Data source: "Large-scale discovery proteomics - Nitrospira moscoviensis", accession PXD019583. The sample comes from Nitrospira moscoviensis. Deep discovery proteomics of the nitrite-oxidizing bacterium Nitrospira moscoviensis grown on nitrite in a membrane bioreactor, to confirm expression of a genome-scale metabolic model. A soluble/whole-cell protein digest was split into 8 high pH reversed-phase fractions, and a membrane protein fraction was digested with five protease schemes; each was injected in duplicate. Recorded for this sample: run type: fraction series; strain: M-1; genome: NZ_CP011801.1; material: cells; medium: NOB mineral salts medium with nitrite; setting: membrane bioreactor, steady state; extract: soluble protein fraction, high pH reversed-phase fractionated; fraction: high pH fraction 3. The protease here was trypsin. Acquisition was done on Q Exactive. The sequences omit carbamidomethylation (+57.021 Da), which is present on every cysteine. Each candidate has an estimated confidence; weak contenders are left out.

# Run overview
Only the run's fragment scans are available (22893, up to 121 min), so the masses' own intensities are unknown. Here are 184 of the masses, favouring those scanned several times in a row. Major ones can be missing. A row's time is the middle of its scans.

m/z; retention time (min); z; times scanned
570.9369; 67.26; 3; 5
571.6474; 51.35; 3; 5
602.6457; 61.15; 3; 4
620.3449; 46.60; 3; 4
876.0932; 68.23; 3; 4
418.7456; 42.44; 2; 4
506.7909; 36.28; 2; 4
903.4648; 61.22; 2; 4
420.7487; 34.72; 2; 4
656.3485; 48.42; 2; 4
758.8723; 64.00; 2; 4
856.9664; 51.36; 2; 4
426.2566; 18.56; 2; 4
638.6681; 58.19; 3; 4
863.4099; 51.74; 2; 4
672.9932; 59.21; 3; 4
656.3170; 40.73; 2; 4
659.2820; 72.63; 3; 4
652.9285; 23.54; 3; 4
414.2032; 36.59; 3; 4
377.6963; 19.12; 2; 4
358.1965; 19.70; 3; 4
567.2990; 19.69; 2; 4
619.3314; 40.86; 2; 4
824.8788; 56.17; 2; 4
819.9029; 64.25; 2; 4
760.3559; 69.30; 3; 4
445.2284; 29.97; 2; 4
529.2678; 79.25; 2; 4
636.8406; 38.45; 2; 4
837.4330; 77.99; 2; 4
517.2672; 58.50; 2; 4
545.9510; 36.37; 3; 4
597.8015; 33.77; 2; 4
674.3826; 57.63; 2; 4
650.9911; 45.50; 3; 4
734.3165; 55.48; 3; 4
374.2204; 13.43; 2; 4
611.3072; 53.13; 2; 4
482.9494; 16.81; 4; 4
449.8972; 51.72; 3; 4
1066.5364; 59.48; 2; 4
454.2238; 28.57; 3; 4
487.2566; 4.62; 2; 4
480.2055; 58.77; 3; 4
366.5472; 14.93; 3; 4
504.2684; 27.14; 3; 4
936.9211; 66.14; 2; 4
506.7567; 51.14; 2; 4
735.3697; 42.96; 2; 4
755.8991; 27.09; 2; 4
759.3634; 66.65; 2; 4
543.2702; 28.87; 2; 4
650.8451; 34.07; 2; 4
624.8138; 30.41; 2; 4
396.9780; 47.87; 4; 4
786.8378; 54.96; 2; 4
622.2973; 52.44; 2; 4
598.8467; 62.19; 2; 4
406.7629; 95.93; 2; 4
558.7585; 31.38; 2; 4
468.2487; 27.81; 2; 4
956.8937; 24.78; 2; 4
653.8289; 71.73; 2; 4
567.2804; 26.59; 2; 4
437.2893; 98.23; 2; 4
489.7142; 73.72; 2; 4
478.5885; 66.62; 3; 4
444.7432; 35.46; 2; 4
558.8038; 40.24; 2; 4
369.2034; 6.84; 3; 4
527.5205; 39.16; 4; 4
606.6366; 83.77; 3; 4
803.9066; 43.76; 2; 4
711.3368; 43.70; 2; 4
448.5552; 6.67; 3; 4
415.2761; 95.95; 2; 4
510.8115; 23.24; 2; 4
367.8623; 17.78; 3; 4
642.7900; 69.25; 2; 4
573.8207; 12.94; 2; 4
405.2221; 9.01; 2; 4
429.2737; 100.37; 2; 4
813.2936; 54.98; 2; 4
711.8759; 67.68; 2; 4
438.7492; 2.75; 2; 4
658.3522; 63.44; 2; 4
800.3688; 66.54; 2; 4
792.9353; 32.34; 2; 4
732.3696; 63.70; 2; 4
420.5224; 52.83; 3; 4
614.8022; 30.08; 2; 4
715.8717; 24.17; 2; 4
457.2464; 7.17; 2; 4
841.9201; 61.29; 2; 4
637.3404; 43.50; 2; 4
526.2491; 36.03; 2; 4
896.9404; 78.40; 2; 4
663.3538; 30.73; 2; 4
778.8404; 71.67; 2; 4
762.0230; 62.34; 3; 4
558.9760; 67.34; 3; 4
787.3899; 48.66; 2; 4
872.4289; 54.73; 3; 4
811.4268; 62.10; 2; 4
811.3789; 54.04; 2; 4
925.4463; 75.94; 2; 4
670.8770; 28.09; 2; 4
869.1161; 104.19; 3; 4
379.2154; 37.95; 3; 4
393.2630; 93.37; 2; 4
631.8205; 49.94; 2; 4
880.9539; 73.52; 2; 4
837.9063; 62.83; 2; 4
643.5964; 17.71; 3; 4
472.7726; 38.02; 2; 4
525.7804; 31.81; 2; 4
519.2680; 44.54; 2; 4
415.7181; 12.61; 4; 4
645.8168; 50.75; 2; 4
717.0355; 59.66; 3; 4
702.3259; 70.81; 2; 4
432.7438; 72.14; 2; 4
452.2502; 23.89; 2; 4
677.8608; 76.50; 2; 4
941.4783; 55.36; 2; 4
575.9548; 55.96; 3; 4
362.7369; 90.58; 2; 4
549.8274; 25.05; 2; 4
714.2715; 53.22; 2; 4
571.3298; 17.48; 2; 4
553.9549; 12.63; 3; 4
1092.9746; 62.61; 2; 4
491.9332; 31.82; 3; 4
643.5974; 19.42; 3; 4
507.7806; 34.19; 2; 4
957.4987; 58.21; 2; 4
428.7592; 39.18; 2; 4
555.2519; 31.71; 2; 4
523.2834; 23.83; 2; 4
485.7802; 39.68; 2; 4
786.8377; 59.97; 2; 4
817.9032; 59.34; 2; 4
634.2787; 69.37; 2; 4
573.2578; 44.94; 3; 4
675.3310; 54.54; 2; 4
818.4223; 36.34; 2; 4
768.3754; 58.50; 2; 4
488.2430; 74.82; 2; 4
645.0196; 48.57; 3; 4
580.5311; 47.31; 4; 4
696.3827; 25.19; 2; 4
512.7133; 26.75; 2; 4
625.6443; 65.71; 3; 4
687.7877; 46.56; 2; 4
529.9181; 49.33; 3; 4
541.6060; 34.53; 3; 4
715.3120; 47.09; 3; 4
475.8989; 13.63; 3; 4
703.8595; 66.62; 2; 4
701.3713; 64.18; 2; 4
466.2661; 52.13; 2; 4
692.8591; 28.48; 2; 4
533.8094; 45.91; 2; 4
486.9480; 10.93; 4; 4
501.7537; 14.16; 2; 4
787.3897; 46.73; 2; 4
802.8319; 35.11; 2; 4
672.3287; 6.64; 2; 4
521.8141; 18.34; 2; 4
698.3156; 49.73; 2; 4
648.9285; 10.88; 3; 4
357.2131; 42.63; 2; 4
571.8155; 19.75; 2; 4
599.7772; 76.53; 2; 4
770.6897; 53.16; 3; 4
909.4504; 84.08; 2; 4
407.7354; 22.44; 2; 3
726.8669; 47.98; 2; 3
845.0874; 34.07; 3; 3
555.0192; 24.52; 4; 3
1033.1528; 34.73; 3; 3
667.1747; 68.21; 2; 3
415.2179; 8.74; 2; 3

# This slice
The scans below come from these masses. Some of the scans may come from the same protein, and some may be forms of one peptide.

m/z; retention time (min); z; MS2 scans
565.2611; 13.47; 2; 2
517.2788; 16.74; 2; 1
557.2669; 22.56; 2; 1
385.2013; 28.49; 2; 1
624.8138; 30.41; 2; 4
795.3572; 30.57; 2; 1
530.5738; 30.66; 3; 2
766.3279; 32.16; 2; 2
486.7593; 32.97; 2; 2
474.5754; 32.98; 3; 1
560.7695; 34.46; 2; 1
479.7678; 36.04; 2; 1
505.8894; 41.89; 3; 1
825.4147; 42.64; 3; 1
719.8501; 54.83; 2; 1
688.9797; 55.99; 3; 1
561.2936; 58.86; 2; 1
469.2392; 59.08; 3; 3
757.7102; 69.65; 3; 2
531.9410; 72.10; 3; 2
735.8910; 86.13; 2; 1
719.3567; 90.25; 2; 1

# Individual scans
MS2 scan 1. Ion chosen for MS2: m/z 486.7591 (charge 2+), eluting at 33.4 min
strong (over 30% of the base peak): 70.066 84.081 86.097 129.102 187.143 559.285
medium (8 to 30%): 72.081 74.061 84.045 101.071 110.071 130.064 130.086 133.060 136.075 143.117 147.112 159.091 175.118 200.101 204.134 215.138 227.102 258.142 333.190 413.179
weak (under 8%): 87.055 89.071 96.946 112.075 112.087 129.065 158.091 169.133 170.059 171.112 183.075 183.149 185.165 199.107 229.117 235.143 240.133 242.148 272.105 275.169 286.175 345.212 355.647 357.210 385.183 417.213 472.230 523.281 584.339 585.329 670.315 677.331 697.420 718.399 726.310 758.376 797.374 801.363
Peak identities: y1 +K = 147.112 | y2 +W = 333.190 | y4 +PE = 559.285 | y6 +AQ = 758.376 | b2 +TL = 215.138 | b3 +A = 286.175 | y1-H2O = 129.102 | y1-NH3 = 130.086 | y5-NH3 = 670.315 | a1 = 74.061 | a2 = 187.143 | internal PE-CO = 199.107 | internal AQ = 200.101 | internal PE = 227.102 | internal PEW = 413.179 | immonium P = 70.066 | immonium E-H2O = 84.045 | immonium K-NH3 = 84.081 | immonium L/I = 86.097 | immonium Q = 101.071 | immonium W = 159.091
Best hit: TLAQPEWK
Probability correct: 98%
Alternatives: none close
Protein: 6-phosphogluconolactonase (pgl, A0A0K2G6Y4)

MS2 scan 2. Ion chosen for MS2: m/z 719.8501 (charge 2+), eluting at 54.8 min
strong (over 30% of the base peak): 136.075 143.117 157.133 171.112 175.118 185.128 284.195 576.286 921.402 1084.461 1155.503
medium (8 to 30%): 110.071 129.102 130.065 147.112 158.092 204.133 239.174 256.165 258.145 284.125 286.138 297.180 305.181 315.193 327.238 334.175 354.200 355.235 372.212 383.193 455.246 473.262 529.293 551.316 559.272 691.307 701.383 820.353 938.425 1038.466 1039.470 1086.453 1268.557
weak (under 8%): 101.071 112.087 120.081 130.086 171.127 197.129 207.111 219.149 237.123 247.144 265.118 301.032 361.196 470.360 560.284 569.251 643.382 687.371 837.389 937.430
Peak identities: y1 +R = 175.118 | y2 +W = 361.196 | y4 +SQ = 576.286 | y5 +D = 691.307 | y6 +E = 820.353 | y7 +T = 921.402 | y8 +Y = 1084.461 | y9 +A = 1155.503 | b2 +VA = 171.112 | b3 +L = 284.195 | b4 +A = 355.235 | y1-NH3 = 158.092 | y9-H2O(2+) = 569.251 | a2 = 143.117 | a4 = 327.238 | internal AL-CO = 157.133 | internal AL = 185.128 | internal YT-CO = 237.123 | internal ALA = 256.165 | internal YT = 265.118 | immonium Q = 101.071 | immonium R-NH3 = 112.087 | immonium Y = 136.075
Best hit: VALAYTEDSQWR
Probability correct: 99%
Alternatives: none close
Protein: 50S ribosomal protein L21 (NITMOv2_1282, A0A0K2G9U1)

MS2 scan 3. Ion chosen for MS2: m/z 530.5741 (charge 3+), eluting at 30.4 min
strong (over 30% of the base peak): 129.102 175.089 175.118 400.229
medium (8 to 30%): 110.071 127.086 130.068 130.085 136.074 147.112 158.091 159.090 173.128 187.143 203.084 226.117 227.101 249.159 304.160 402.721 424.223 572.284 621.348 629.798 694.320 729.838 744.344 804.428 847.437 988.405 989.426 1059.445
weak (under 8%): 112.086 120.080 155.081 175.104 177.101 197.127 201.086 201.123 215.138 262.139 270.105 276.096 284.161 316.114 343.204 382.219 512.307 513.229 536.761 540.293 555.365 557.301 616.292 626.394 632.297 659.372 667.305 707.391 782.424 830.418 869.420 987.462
Peak identities: y1 +R = 175.118 | y3 +PQ = 400.229 | y8(2+) = 536.761 | y9(2+) +A = 572.284 | y10(2+) +D = 629.798 | y11(2+) +E = 694.320 | y12(2+) +A = 729.838 | b2 +MA = 203.084 | y1-NH3 = 158.091 | y3-H2O = 382.219 | y7-NH3 = 869.420 | a2 = 175.089 | internal AED = 316.114 | immonium R-NH3 = 112.086 | immonium W = 159.090
Best hit: MAEDAWNTRDPQR
Probability correct: 99%
Alternatives: none close
Protein: 50S ribosomal protein L21 (NITMOv2_1282, A0A0K2G9U1)

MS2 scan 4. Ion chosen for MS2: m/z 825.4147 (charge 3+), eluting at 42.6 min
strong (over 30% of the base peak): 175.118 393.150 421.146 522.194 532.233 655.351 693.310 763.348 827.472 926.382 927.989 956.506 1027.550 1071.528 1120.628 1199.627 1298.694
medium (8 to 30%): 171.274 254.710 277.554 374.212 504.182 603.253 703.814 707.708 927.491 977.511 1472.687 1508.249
Peak identities: y1 +R = 175.118 | y7 = 827.472 | y8 +E = 956.506 | y9 +D = 1071.528 | y10 +K = 1199.627 | y11 +V = 1298.694 | y16(2+) = 927.491 | y18(2+) +TV = 1027.550 | b4 = 421.146 | b5 +T = 522.194 | b8 +VAA = 763.348 | b9 +Y = 926.382 | b10(2+) +H = 532.233 | b5-H2O = 504.182 | b6-H2O = 603.253 | a4 = 393.150 | y16(2+) M+1 = 927.989
Best hit: EN[-17.0265]GHTVAAYHLVKDEPAQIKDR
Probability correct: 70%
Alternatives: none close
Protein: Molybdenum cofactor biosynthesis protein B (moaB, A0A0K2GB33), if the peptide is right

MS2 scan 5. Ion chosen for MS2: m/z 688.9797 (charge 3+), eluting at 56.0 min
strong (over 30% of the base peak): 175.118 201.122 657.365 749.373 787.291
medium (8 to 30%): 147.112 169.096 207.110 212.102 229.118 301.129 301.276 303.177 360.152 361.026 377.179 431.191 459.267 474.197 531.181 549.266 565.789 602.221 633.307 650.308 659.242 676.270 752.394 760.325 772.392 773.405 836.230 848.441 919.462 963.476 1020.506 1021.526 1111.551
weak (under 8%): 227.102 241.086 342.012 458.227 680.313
Peak identities: y1 +R = 175.118 | y3 +SD = 377.179 | y5 +TA = 549.266 | y6 +T = 650.308 | y7 +V = 749.373 | y8 +V = 848.441 | y9 +D = 963.476 | b2 +HY = 301.129 | b4 +DD = 531.181 | b5 +A = 602.221 | b6 +G = 659.242 | b7 +Q = 787.291 | y3-NH3 = 360.152 | y4-NH3 = 431.191
Best hit: HYDDAGQPAFDVVTTASDR
Probability correct: 99%
Alternatives: none close
Protein: Nicotinate phosphoribosyltransferase (pncB, A0A0K2GH92)

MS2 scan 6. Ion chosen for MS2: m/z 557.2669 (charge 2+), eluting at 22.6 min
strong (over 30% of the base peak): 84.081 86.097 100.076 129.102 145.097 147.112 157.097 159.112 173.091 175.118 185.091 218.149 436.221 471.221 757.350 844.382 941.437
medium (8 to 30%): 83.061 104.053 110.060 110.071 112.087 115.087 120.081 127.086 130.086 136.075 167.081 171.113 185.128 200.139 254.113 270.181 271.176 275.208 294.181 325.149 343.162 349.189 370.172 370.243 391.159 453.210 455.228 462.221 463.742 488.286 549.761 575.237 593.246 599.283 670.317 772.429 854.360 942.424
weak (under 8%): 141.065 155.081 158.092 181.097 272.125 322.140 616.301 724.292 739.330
Peak identities: y1 +K = 147.112 | y2 +A = 218.149 | y3 +M = 349.189 | y4 +S = 436.221 | y5 +Y = 599.283 | y6 +A = 670.317 | y7 +S = 757.350 | y8 +S = 844.382 | y9 +P = 941.437 | y9(2+) = 471.221 | b2 +AT = 173.091 | y1-H2O = 129.102 | y1-NH3 = 130.086 | y2-H2O = 200.139 | y7-H2O(2+) = 370.172 | y9-H2O(2+) = 462.221 | b2-H2O = 155.081 | a2 = 145.097 | internal PS-CO = 157.097 | internal PS-H2O = 167.081 | internal PS = 185.091 | internal PSS-H2O = 254.113 | internal PSS = 272.125 | internal SAY = 322.140 | internal PSSA = 343.162 | immonium K-NH3 = 84.081 | immonium M = 104.053 | immonium Y = 136.075
Best hit: ATPSSAYSMAK
Probability correct: 90%
Alternatives: none close
Protein: Putative 3-oxoacyl-(Acyl-carrier-protein) reductase (NITMOv2_4239, A0A0K2GI21)

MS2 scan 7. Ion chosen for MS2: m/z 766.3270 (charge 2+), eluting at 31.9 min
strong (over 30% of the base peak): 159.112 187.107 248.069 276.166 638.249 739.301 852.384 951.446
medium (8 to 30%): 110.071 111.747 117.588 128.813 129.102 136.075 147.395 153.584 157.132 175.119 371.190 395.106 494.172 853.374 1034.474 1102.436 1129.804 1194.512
Peak identities: y1 +R = 175.119 | y2 +T = 276.166 | y5 +CSD = 638.249 | y6 +T = 739.301 | y7 +I = 852.384 | y8 +V = 951.446 | b2 +SV = 187.107 | y10-CH4SO = 1194.512 | a2 = 159.112 | internal SC = 248.069 | internal SCM[+15.9949] = 395.106 | internal VSCM[+15.9949] = 494.172
Best hit: SVSCM[+15.9949]VITCSDTR
Probability correct: 99%
Alternatives: none close
Protein: Molybdenum cofactor biosynthesis protein B (moaB, A0A0K2GB33)

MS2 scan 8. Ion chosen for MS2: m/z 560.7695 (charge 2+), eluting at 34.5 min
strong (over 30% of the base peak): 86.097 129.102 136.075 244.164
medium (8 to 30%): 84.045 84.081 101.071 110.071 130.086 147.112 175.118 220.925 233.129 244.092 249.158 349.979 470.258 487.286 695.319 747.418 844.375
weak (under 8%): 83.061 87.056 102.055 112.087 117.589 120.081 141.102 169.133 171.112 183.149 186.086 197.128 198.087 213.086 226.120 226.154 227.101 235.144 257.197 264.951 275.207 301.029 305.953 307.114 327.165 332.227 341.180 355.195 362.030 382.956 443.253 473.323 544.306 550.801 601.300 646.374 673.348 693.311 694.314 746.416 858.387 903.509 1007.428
Peak identities: y1 +K = 147.112 | y2 +P = 244.164 | y4 +PE = 470.258 | y5 +M = 601.300 | y7 +DQ = 844.375 | y1-H2O = 129.102 | y1-NH3 = 130.086 | y2-H2O = 226.154 | y3-H2O = 355.195 | a2 = 249.158 | internal PE = 227.101 | internal DQ = 244.092 | immonium E-H2O = 84.045 | immonium K-NH3 = 84.081 | immonium L/I = 86.097 | immonium Q = 101.071 | immonium E = 102.055 | immonium Y = 136.075
Best hit: IYDQMPEPK
Probability correct: 99%
Alternatives: none close
Protein: NADH-quinone oxidoreductase subunit B (nuoB, A0A0K2G6K9)

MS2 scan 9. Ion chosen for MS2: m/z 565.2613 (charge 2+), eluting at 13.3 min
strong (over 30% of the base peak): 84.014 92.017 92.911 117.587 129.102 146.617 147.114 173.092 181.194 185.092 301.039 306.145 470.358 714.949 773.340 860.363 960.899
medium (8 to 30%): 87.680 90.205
Relative to scan 6, the neutral mass is about 15.99 Da heavier. Recurring here: scan 6's b2 and y1. Shifted by that mass: scan 6's y7 to 773.340.
Peak identities: y1 +K = 147.114 | y7 = 773.340 | b2 +AT = 173.092 | y1-H2O = 129.102
Best hit: ATPSSAYSM[+15.9949]AK
Probability correct: 90%
Alternatives: none close
Protein: Putative 3-oxoacyl-(Acyl-carrier-protein) reductase (NITMOv2_4239, A0A0K2GI21)

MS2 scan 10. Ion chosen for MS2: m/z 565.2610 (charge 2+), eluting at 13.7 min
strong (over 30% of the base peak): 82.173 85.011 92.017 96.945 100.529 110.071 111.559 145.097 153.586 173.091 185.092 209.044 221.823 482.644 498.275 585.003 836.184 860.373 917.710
Peak identities: y8 = 860.373 | b2 +AT = 173.091 | a2 = 145.097
Best hit: ATPSSAYSM[+15.9949]AK
Probability correct: 60%
Alternatives: none close
Protein: Putative 3-oxoacyl-(Acyl-carrier-protein) reductase (NITMOv2_4239, A0A0K2GI21), if the peptide is right

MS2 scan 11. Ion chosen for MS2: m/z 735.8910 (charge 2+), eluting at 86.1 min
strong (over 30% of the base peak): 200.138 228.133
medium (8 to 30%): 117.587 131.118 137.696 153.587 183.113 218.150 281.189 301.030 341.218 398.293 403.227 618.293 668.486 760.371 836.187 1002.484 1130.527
Peak identities: y2 +AK = 218.150 | y4 +GQ = 403.227 | y7 +DEI = 760.371 | b2 +NI = 228.133 | b3 +L = 341.218 | a2 = 200.138
Best hit: NILQELDEIGQAK
Probability correct: 90%
Alternatives: none close
Protein: Putative TonB-dependent receptor (NITMOv2_0554, A0A0K2G7T3)

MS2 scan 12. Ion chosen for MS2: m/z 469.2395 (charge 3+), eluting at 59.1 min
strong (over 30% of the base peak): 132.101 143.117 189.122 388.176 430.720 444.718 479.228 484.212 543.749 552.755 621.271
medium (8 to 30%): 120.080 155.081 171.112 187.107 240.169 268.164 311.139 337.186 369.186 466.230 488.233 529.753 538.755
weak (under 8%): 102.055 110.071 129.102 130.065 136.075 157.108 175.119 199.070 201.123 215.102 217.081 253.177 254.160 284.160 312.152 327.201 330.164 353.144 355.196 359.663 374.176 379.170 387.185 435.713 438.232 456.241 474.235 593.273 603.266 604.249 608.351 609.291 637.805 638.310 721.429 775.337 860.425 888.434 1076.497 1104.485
Peak identities: y1 +L = 132.101 | y2 +G = 189.122 | b2 +RP = 254.160 | b3 +D = 369.186 | b4 +D = 484.212 | b5 +H = 621.271 | b5(2+) = 311.139 | b6(2+) +P = 359.663 | b7 +G = 775.337 | b7(2+) = 388.176 | b8 +L = 888.434 | b8(2+) = 444.718 | b9(2+) +S = 488.233 | b10(2+) +E = 552.755 | b11(2+) +L = 609.291 | b12(2+) +G = 637.805 | y2-H2O = 171.112 | b5-H2O = 603.266 | b5-NH3 = 604.249 | b7-H2O(2+) = 379.170 | b8-H2O(2+) = 435.713 | b9-H2O(2+) = 479.228 | b10-H2O(2+) = 543.749 | a5 = 593.273 | internal PG = 155.081 | internal SE-H2O = 199.070 | internal LS = 201.123 | internal SE = 217.081 | internal PGL = 268.164 | internal LSE-H2O = 312.152 | internal LSE = 330.164 | internal PGLS = 355.196 | internal GLSE = 387.185 | immonium E = 102.055 | immonium H = 110.071 | b12(2+) M+1 = 638.310
Best hit: RPDDHPGLSELGL
Probability correct: 99%
Alternatives: none close
Protein: 50S ribosomal protein L21 (NITMOv2_1282, A0A0K2G9U1)

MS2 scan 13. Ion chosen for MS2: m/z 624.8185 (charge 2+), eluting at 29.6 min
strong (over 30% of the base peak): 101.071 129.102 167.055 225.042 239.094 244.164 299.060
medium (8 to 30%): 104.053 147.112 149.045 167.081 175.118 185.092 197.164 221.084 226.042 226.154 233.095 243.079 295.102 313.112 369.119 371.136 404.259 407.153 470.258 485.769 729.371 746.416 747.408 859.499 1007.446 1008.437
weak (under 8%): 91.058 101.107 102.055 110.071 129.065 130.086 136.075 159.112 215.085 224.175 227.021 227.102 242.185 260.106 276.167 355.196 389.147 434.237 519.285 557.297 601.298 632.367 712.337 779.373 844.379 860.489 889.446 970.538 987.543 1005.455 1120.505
Against scan 8, the neutral mass is about 128.10 Da heavier. Recurring here: scan 8's y1, y2, y4, y5 and y7.
Peak identities: y1 +K = 147.112 | y2 +P = 244.164 | y4 +PE = 470.258 | y5 +M = 601.298 | y7 +DQ = 844.379 | y8 +Y = 1007.446 | b2 +KI = 242.185 | b6 = 779.373 | b8 +PE = 1005.455 | y1-H2O = 129.102 | y1-NH3 = 130.086 | y2-H2O = 226.154 | y3-H2O = 355.196 | y6-NH3 = 712.337 | b2-H2O = 224.175 | a1 = 101.107 | internal YDQ = 407.153 | immonium Q = 101.071 | immonium E = 102.055 | immonium M = 104.053 | immonium Y = 136.075
Best hit: KIYDQMPEPK
Probability correct: 99%
Alternatives: none close
Protein: NADH-quinone oxidoreductase subunit B (nuoB, A0A0K2G6K9)

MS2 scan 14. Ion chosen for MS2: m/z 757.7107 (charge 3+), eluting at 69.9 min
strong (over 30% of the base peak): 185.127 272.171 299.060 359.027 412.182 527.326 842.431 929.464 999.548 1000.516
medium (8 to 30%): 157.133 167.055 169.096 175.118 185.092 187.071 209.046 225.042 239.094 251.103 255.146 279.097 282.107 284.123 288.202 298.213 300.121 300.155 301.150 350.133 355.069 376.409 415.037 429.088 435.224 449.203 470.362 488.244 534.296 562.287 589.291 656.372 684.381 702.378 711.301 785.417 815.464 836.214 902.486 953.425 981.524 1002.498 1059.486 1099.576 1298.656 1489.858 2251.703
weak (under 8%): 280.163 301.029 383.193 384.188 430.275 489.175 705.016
Peak identities: y1 +R = 175.118 | y2 +I = 288.202 | y4 +AA = 430.275 | y5 +P = 527.326 | y6 +E = 656.372 | y7 +E = 785.417 | y8 +G = 842.431 | y9 +S = 929.464 | y10 +A = 1000.516 | y11 +V = 1099.576 | b2 +AL = 185.127 | b3 +L = 298.213 | b7 = 684.381 | a2 = 157.133
Best hit: ALLASEVGCDGVVASGEEPAAIR
Probability correct: 99%
Alternatives: none close
Protein: Orotidine 5'-phosphate decarboxylase (pyrF, A0A0K2GJ42)
Apparently also in the isolation window: IADYVPADQPSDPSLLTSEPR/3 at m/z 757.71, with y2 = 272.171 | b3 = 300.155 | y4 = 488.244 | b5 = 562.287 | y5 = 589.291 | y6 = 702.378 | y7 = 815.464 | y8 = 902.486 | y9 = 999.548 | y12 = 1298.656

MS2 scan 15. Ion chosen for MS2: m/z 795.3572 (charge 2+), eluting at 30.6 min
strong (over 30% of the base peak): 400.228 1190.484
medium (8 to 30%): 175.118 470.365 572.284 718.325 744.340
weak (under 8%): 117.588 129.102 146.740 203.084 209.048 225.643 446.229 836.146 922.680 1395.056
Same neutral mass as scan 3, in a different charge state and at about the same time. Shared peaks include scan 3's b2, y1, y3 and y9(2+).
Peak identities: y1 +R = 175.118 | y3 +PQ = 400.228 | y9(2+) = 572.284 | b2 +MA = 203.084 | b10 = 1190.484
Best hit: MAEDAWNTRDPQR
Probability correct: 90%
Alternatives: none close
Protein: 50S ribosomal protein L21 (NITMOv2_1282, A0A0K2G9U1)

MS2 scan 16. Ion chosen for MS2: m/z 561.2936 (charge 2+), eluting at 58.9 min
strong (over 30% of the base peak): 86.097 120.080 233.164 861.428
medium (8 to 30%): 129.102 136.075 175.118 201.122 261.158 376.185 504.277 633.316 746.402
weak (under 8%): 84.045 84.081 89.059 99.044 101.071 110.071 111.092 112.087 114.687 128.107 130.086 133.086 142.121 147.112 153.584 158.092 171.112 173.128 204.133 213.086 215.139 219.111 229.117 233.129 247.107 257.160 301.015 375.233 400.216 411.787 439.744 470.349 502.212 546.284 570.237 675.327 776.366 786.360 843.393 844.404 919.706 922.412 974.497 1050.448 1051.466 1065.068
Peak identities: y1 +R = 175.118 | y3 +TV = 375.233 | y4 +E = 504.277 | y5 +E = 633.316 | y6 +I = 746.402 | y7 +D = 861.428 | b2 +FL = 261.158 | b3 +D = 376.185 | y1-NH3 = 158.092 | y2-NH3 = 257.160 | y7-NH3 = 844.404 | a2 = 233.164 | internal TV-CO = 173.128 | internal TV = 201.122 | internal LD = 229.117 | immonium E-H2O = 84.045 | immonium L/I = 86.097 | immonium R-NH3 = 112.087 | immonium F = 120.080
Best hit: FLDIEETVR
Probability correct: 99%
Alternatives: none close
Protein: Orotidine 5'-phosphate decarboxylase (pyrF, A0A0K2GJ42)

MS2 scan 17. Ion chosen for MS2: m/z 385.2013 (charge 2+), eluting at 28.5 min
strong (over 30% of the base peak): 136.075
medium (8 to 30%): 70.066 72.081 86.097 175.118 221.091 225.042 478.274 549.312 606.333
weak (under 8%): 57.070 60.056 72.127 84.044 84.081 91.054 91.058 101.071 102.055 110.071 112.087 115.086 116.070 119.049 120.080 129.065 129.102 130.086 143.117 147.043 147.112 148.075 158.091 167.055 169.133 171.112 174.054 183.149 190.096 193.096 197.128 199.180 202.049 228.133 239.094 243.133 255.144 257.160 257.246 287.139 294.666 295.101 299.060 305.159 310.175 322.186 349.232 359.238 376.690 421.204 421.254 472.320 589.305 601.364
Peak identities: y1 +R = 175.118 | y2 +F = 322.186 | y3 +V = 421.254 | y4 +G = 478.274 | y5 +A = 549.312 | y6 +G = 606.333 | b2 +YG = 221.091 | y1-NH3 = 158.091 | y2-NH3 = 305.159 | y6-NH3 = 589.305 | a2 = 193.096 | prec-NH3(2+) = 376.690 | internal GA-CO = 101.071 | internal GA = 129.065 | internal AGV = 228.133 | immonium V = 72.081 | immonium R-NH3 = 112.087 | immonium F = 120.080 | immonium Y = 136.075
Best hit: YGAGVFR
Probability correct: 99%
Alternatives: none close
Protein: NADH-quinone oxidoreductase subunit B (nuoB, A0A0K2G6K9)

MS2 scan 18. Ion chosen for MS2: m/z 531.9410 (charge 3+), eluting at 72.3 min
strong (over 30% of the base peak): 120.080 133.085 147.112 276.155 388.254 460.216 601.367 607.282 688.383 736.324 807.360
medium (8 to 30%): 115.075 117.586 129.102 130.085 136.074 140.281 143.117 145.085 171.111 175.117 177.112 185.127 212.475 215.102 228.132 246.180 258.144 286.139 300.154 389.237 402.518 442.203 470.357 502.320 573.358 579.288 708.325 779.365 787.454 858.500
Peak identities: y1 +K = 147.112 | y2 +E = 276.155 | y3 +L = 389.237 | y4 +L = 502.320 | y5 +A = 573.358 | y6 +D = 688.383 | y7 +V = 787.454 | y8 +A = 858.500 | b4 = 460.216 | b5 +F = 607.282 | b6 +E = 736.324 | b7 +A = 807.360 | y1-H2O = 129.102 | y1-NH3 = 130.085 | y2-H2O = 258.144 | b4-H2O = 442.203 | a5 = 579.288 | a6 = 708.325 | a7 = 779.365 | internal AV-CO = 143.117 | internal AV = 171.111 | internal AL = 185.127 | internal VD = 215.102 | internal AVD = 286.139 | internal EAV = 300.154 | immonium F = 120.080
Best hit: RDSTFEAVDALLEK
Probability correct: 99%
Alternatives: none close
Protein: Molybdenum cofactor biosynthesis protein B (moaB, A0A0K2GB33)

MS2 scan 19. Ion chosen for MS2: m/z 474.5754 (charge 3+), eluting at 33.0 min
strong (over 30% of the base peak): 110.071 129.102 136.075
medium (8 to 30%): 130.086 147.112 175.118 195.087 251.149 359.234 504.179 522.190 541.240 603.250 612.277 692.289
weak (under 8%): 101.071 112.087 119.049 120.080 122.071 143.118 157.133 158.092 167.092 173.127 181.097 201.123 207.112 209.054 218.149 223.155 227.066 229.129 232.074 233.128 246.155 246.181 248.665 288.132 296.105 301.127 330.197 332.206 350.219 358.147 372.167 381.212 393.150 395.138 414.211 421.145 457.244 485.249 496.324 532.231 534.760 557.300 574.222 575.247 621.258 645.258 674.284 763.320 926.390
Peak identities: y1 +K = 147.112 | y2 +V = 246.181 | y4 +HL = 496.324 | y4(2+) = 248.665 | y5(2+) +Y = 330.197 | b2 +EN[-17.0265] = 227.066 | b4 +GH = 421.145 | b5 +T = 522.190 | b6 +V = 621.258 | b7 +A = 692.289 | b9 +AY = 926.390 | b10(2+) +H = 532.231 | y1-H2O = 129.102 | y1-NH3 = 130.086 | b2-H2O = 209.054 | b5-H2O = 504.179 | b6-H2O = 603.250 | b7-H2O = 674.284 | a4 = 393.150 | internal GH-CO = 167.092 | internal TV-CO = 173.127 | internal GH = 195.087 | internal TV = 201.123 | internal HL-CO = 223.155 | internal HL = 251.149 | internal YH = 301.127 | internal HLV = 350.219 | internal AYH = 372.167 | internal YHL = 414.211 | internal AYHL = 485.249 | immonium H = 110.071 | immonium Y = 136.075
Best hit: EN[-17.0265]GHTVAAYHLVK
Probability correct: 75%
Alternatives: none close
Protein: Molybdenum cofactor biosynthesis protein B (moaB, A0A0K2GB33), if the peptide is right

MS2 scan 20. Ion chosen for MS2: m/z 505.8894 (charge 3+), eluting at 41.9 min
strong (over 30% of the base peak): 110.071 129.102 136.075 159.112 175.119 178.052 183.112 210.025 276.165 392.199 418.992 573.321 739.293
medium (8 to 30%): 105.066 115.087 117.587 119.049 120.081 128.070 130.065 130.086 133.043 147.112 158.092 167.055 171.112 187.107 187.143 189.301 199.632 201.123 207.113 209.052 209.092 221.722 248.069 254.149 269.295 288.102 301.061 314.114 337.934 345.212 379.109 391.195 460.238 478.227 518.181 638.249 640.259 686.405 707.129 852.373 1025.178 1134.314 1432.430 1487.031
Against scan 7, this peptide measures about 15.99 Da lighter. The peaks in common include that scan's b2, y1, y2, y5, y6 and y7.
Peak identities: y1 +R = 175.119 | y2 +T = 276.165 | y3 +D = 391.195 | y4 +S = 478.227 | y5 +C = 638.249 | y6 +T = 739.293 | y7 +I = 852.373 | b2 +SV = 187.107 | y1-NH3 = 158.092 | a2 = 159.112 | internal SCM = 379.109 | immonium C(cam) = 133.043
Best hit: SVSCMVITCSDTR
Probability correct: 99%
Alternatives: none close
Protein: Molybdenum cofactor biosynthesis protein B (moaB, A0A0K2GB33)

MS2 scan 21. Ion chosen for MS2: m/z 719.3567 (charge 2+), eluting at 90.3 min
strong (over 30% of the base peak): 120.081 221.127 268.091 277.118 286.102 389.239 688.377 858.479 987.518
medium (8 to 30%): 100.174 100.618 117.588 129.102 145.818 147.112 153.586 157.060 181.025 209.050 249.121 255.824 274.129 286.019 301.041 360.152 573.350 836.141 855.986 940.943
Against scan 18, this peptide measures about 156.10 Da lighter. Recurring here: that scan's y1, y3, y5 and y6.
Peak identities: y1 +K = 147.112 | y3 +LE = 389.239 | y5 +AL = 573.350 | y6 +D = 688.377 | y8 +AV = 858.479 | y9 +E = 987.518 | y1-H2O = 129.102 | b3-H2O = 286.102 | internal TF = 249.121 | immonium F = 120.081
Best hit: DSTFEAVDALLEK
Probability correct: 99%
Alternatives: none close
Protein: Molybdenum cofactor biosynthesis protein B (moaB, A0A0K2GB33)

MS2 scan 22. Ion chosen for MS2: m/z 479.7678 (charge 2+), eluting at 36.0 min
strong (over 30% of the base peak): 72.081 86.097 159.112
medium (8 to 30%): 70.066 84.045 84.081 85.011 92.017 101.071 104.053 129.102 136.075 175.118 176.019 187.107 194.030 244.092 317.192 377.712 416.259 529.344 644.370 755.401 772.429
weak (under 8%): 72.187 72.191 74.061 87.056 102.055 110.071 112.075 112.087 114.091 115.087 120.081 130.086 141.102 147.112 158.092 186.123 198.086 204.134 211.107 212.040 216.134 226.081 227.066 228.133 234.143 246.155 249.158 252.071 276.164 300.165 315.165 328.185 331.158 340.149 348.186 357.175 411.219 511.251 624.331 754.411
Peak identities: y1 +R = 175.118 | y2 +A = 246.155 | y3 +A = 317.192 | y4 +V = 416.259 | y5 +L = 529.344 | y6 +D = 644.370 | y7 +Q = 772.429 | b2 +SV = 187.107 | b3 +Q = 315.165 | y1-NH3 = 158.092 | y3-NH3 = 300.165 | y7-H2O = 754.411 | y7-NH3 = 755.401 | y7-H2O(2+) = 377.712 | b6-H2O = 624.331 | a2 = 159.112 | internal VQ = 228.133 | internal QD = 244.092 | internal DLV = 328.185 | internal QDL = 357.175 | immonium V = 72.081 | immonium Q-NH3 = 84.045 | immonium L/I = 86.097 | immonium Q = 101.071 | immonium R-NH3 = 112.087
Best hit: SVQDLVAAR
Probability correct: 99%
Alternatives: none close
Protein: Orotidine 5'-phosphate decarboxylase (pyrF, A0A0K2GJ42)

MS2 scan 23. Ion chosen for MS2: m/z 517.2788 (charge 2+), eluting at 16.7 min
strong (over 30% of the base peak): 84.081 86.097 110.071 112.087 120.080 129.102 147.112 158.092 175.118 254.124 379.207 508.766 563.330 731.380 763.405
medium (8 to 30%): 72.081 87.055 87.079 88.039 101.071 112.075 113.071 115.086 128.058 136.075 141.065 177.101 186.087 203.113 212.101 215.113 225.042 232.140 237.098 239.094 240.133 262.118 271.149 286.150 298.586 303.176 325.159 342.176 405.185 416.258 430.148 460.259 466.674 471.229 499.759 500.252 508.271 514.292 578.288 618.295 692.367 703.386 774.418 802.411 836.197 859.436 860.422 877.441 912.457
Peak identities: y1 +R = 175.118 | y2 +G = 232.140 | y3 +A = 303.176 | y4 +I = 416.258 | y5 +F = 563.330 | y6 +E = 692.367 | y7 +A = 763.405 | y8(2+) +R = 460.259 | b2 +NR = 271.149 | b4 +AE = 471.229 | b5 +F = 618.295 | b6 +I = 731.380 | b7 +A = 802.411 | b8 +G = 859.436 | y1-NH3 = 158.092 | y2-NH3 = 215.113 | y3-NH3 = 286.150 | b2-NH3 = 254.124 | b3-NH3 = 325.159 | a1 = 87.055 | a6 = 703.386 | a7 = 774.418 | prec-H2O(2+) = 508.271 | prec-NH3(2+) = 508.766 | immonium L/I = 86.097 | immonium R-NH3 = 112.087 | immonium F = 120.080
Best hit: NRAEFIAGR
Probability correct: 99%
Alternatives: none close
Protein: 50S ribosomal protein L21 (NITMOv2_1282, A0A0K2G9U1)

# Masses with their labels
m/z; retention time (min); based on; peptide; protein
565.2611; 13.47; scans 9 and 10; ATPSSAYSM[+15.9949]AK; Putative 3-oxoacyl-(Acyl-carrier-protein) reductase (A0A0K2GI21)
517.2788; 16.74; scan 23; NRAEFIAGR; 50S ribosomal protein L21 (A0A0K2G9U1)
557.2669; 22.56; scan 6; ATPSSAYSMAK; Putative 3-oxoacyl-(Acyl-carrier-protein) reductase (A0A0K2GI21)
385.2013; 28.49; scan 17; YGAGVFR; nuoB
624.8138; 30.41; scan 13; KIYDQMPEPK; nuoB
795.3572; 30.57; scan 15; MAEDAWNTRDPQR; 50S ribosomal protein L21 (A0A0K2G9U1)
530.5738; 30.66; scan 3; MAEDAWNTRDPQR; 50S ribosomal protein L21 (A0A0K2G9U1)
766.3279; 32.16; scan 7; SVSCM[+15.9949]VITCSDTR; moaB
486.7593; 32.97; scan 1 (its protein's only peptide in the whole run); TLAQPEWK; pgl (rests on one peptide)
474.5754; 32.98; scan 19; EN[-17.0265]GHTVAAYHLVK (uncertain); moaB, if the peptide is right
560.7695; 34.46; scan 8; IYDQMPEPK; nuoB
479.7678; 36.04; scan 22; SVQDLVAAR; pyrF
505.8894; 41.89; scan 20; SVSCMVITCSDTR; moaB
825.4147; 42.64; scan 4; EN[-17.0265]GHTVAAYHLVKDEPAQIKDR (uncertain); moaB, if the peptide is right
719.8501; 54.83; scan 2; VALAYTEDSQWR; 50S ribosomal protein L21 (A0A0K2G9U1)
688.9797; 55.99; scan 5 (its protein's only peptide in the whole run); HYDDAGQPAFDVVTTASDR; pncB (rests on one peptide)
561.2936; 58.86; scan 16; FLDIEETVR; pyrF
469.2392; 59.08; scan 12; RPDDHPGLSELGL; 50S ribosomal protein L21 (A0A0K2G9U1)
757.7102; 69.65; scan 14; ALLASEVGCDGVVASGEEPAAIR; pyrF
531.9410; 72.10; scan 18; RDSTFEAVDALLEK; moaB
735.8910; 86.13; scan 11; NILQELDEIGQAK; Putative TonB-dependent receptor (A0A0K2G7T3)
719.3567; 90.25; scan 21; DSTFEAVDALLEK; moaB

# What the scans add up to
- Scans 2, 3, 12, 15 and 23: 4 peptides of 50S ribosomal protein L21 (NITMOv2_1282, A0A0K2G9U1). These scans cover residues 42-75 and 164-176 of its 176 residues.
- Scans 7, 18, 20 and 21: 3 peptides of Molybdenum cofactor biosynthesis protein B (moaB, A0A0K2GB33). These scans cover residues 16-28 and 90-103 of its 170 residues. Scans 4 and 19 may belong here too.
- Scans 8, 13 and 17: 3 peptides of NADH-quinone oxidoreductase subunit B (nuoB, A0A0K2G6K9). These scans cover residues 61-67 and 92-101 of its 175 residues.
- Scans 14, 16 and 22: 3 peptides of Orotidine 5'-phosphate decarboxylase (pyrF, A0A0K2GJ42). These scans cover residues 67-75 and 134-165 of its 238 residues.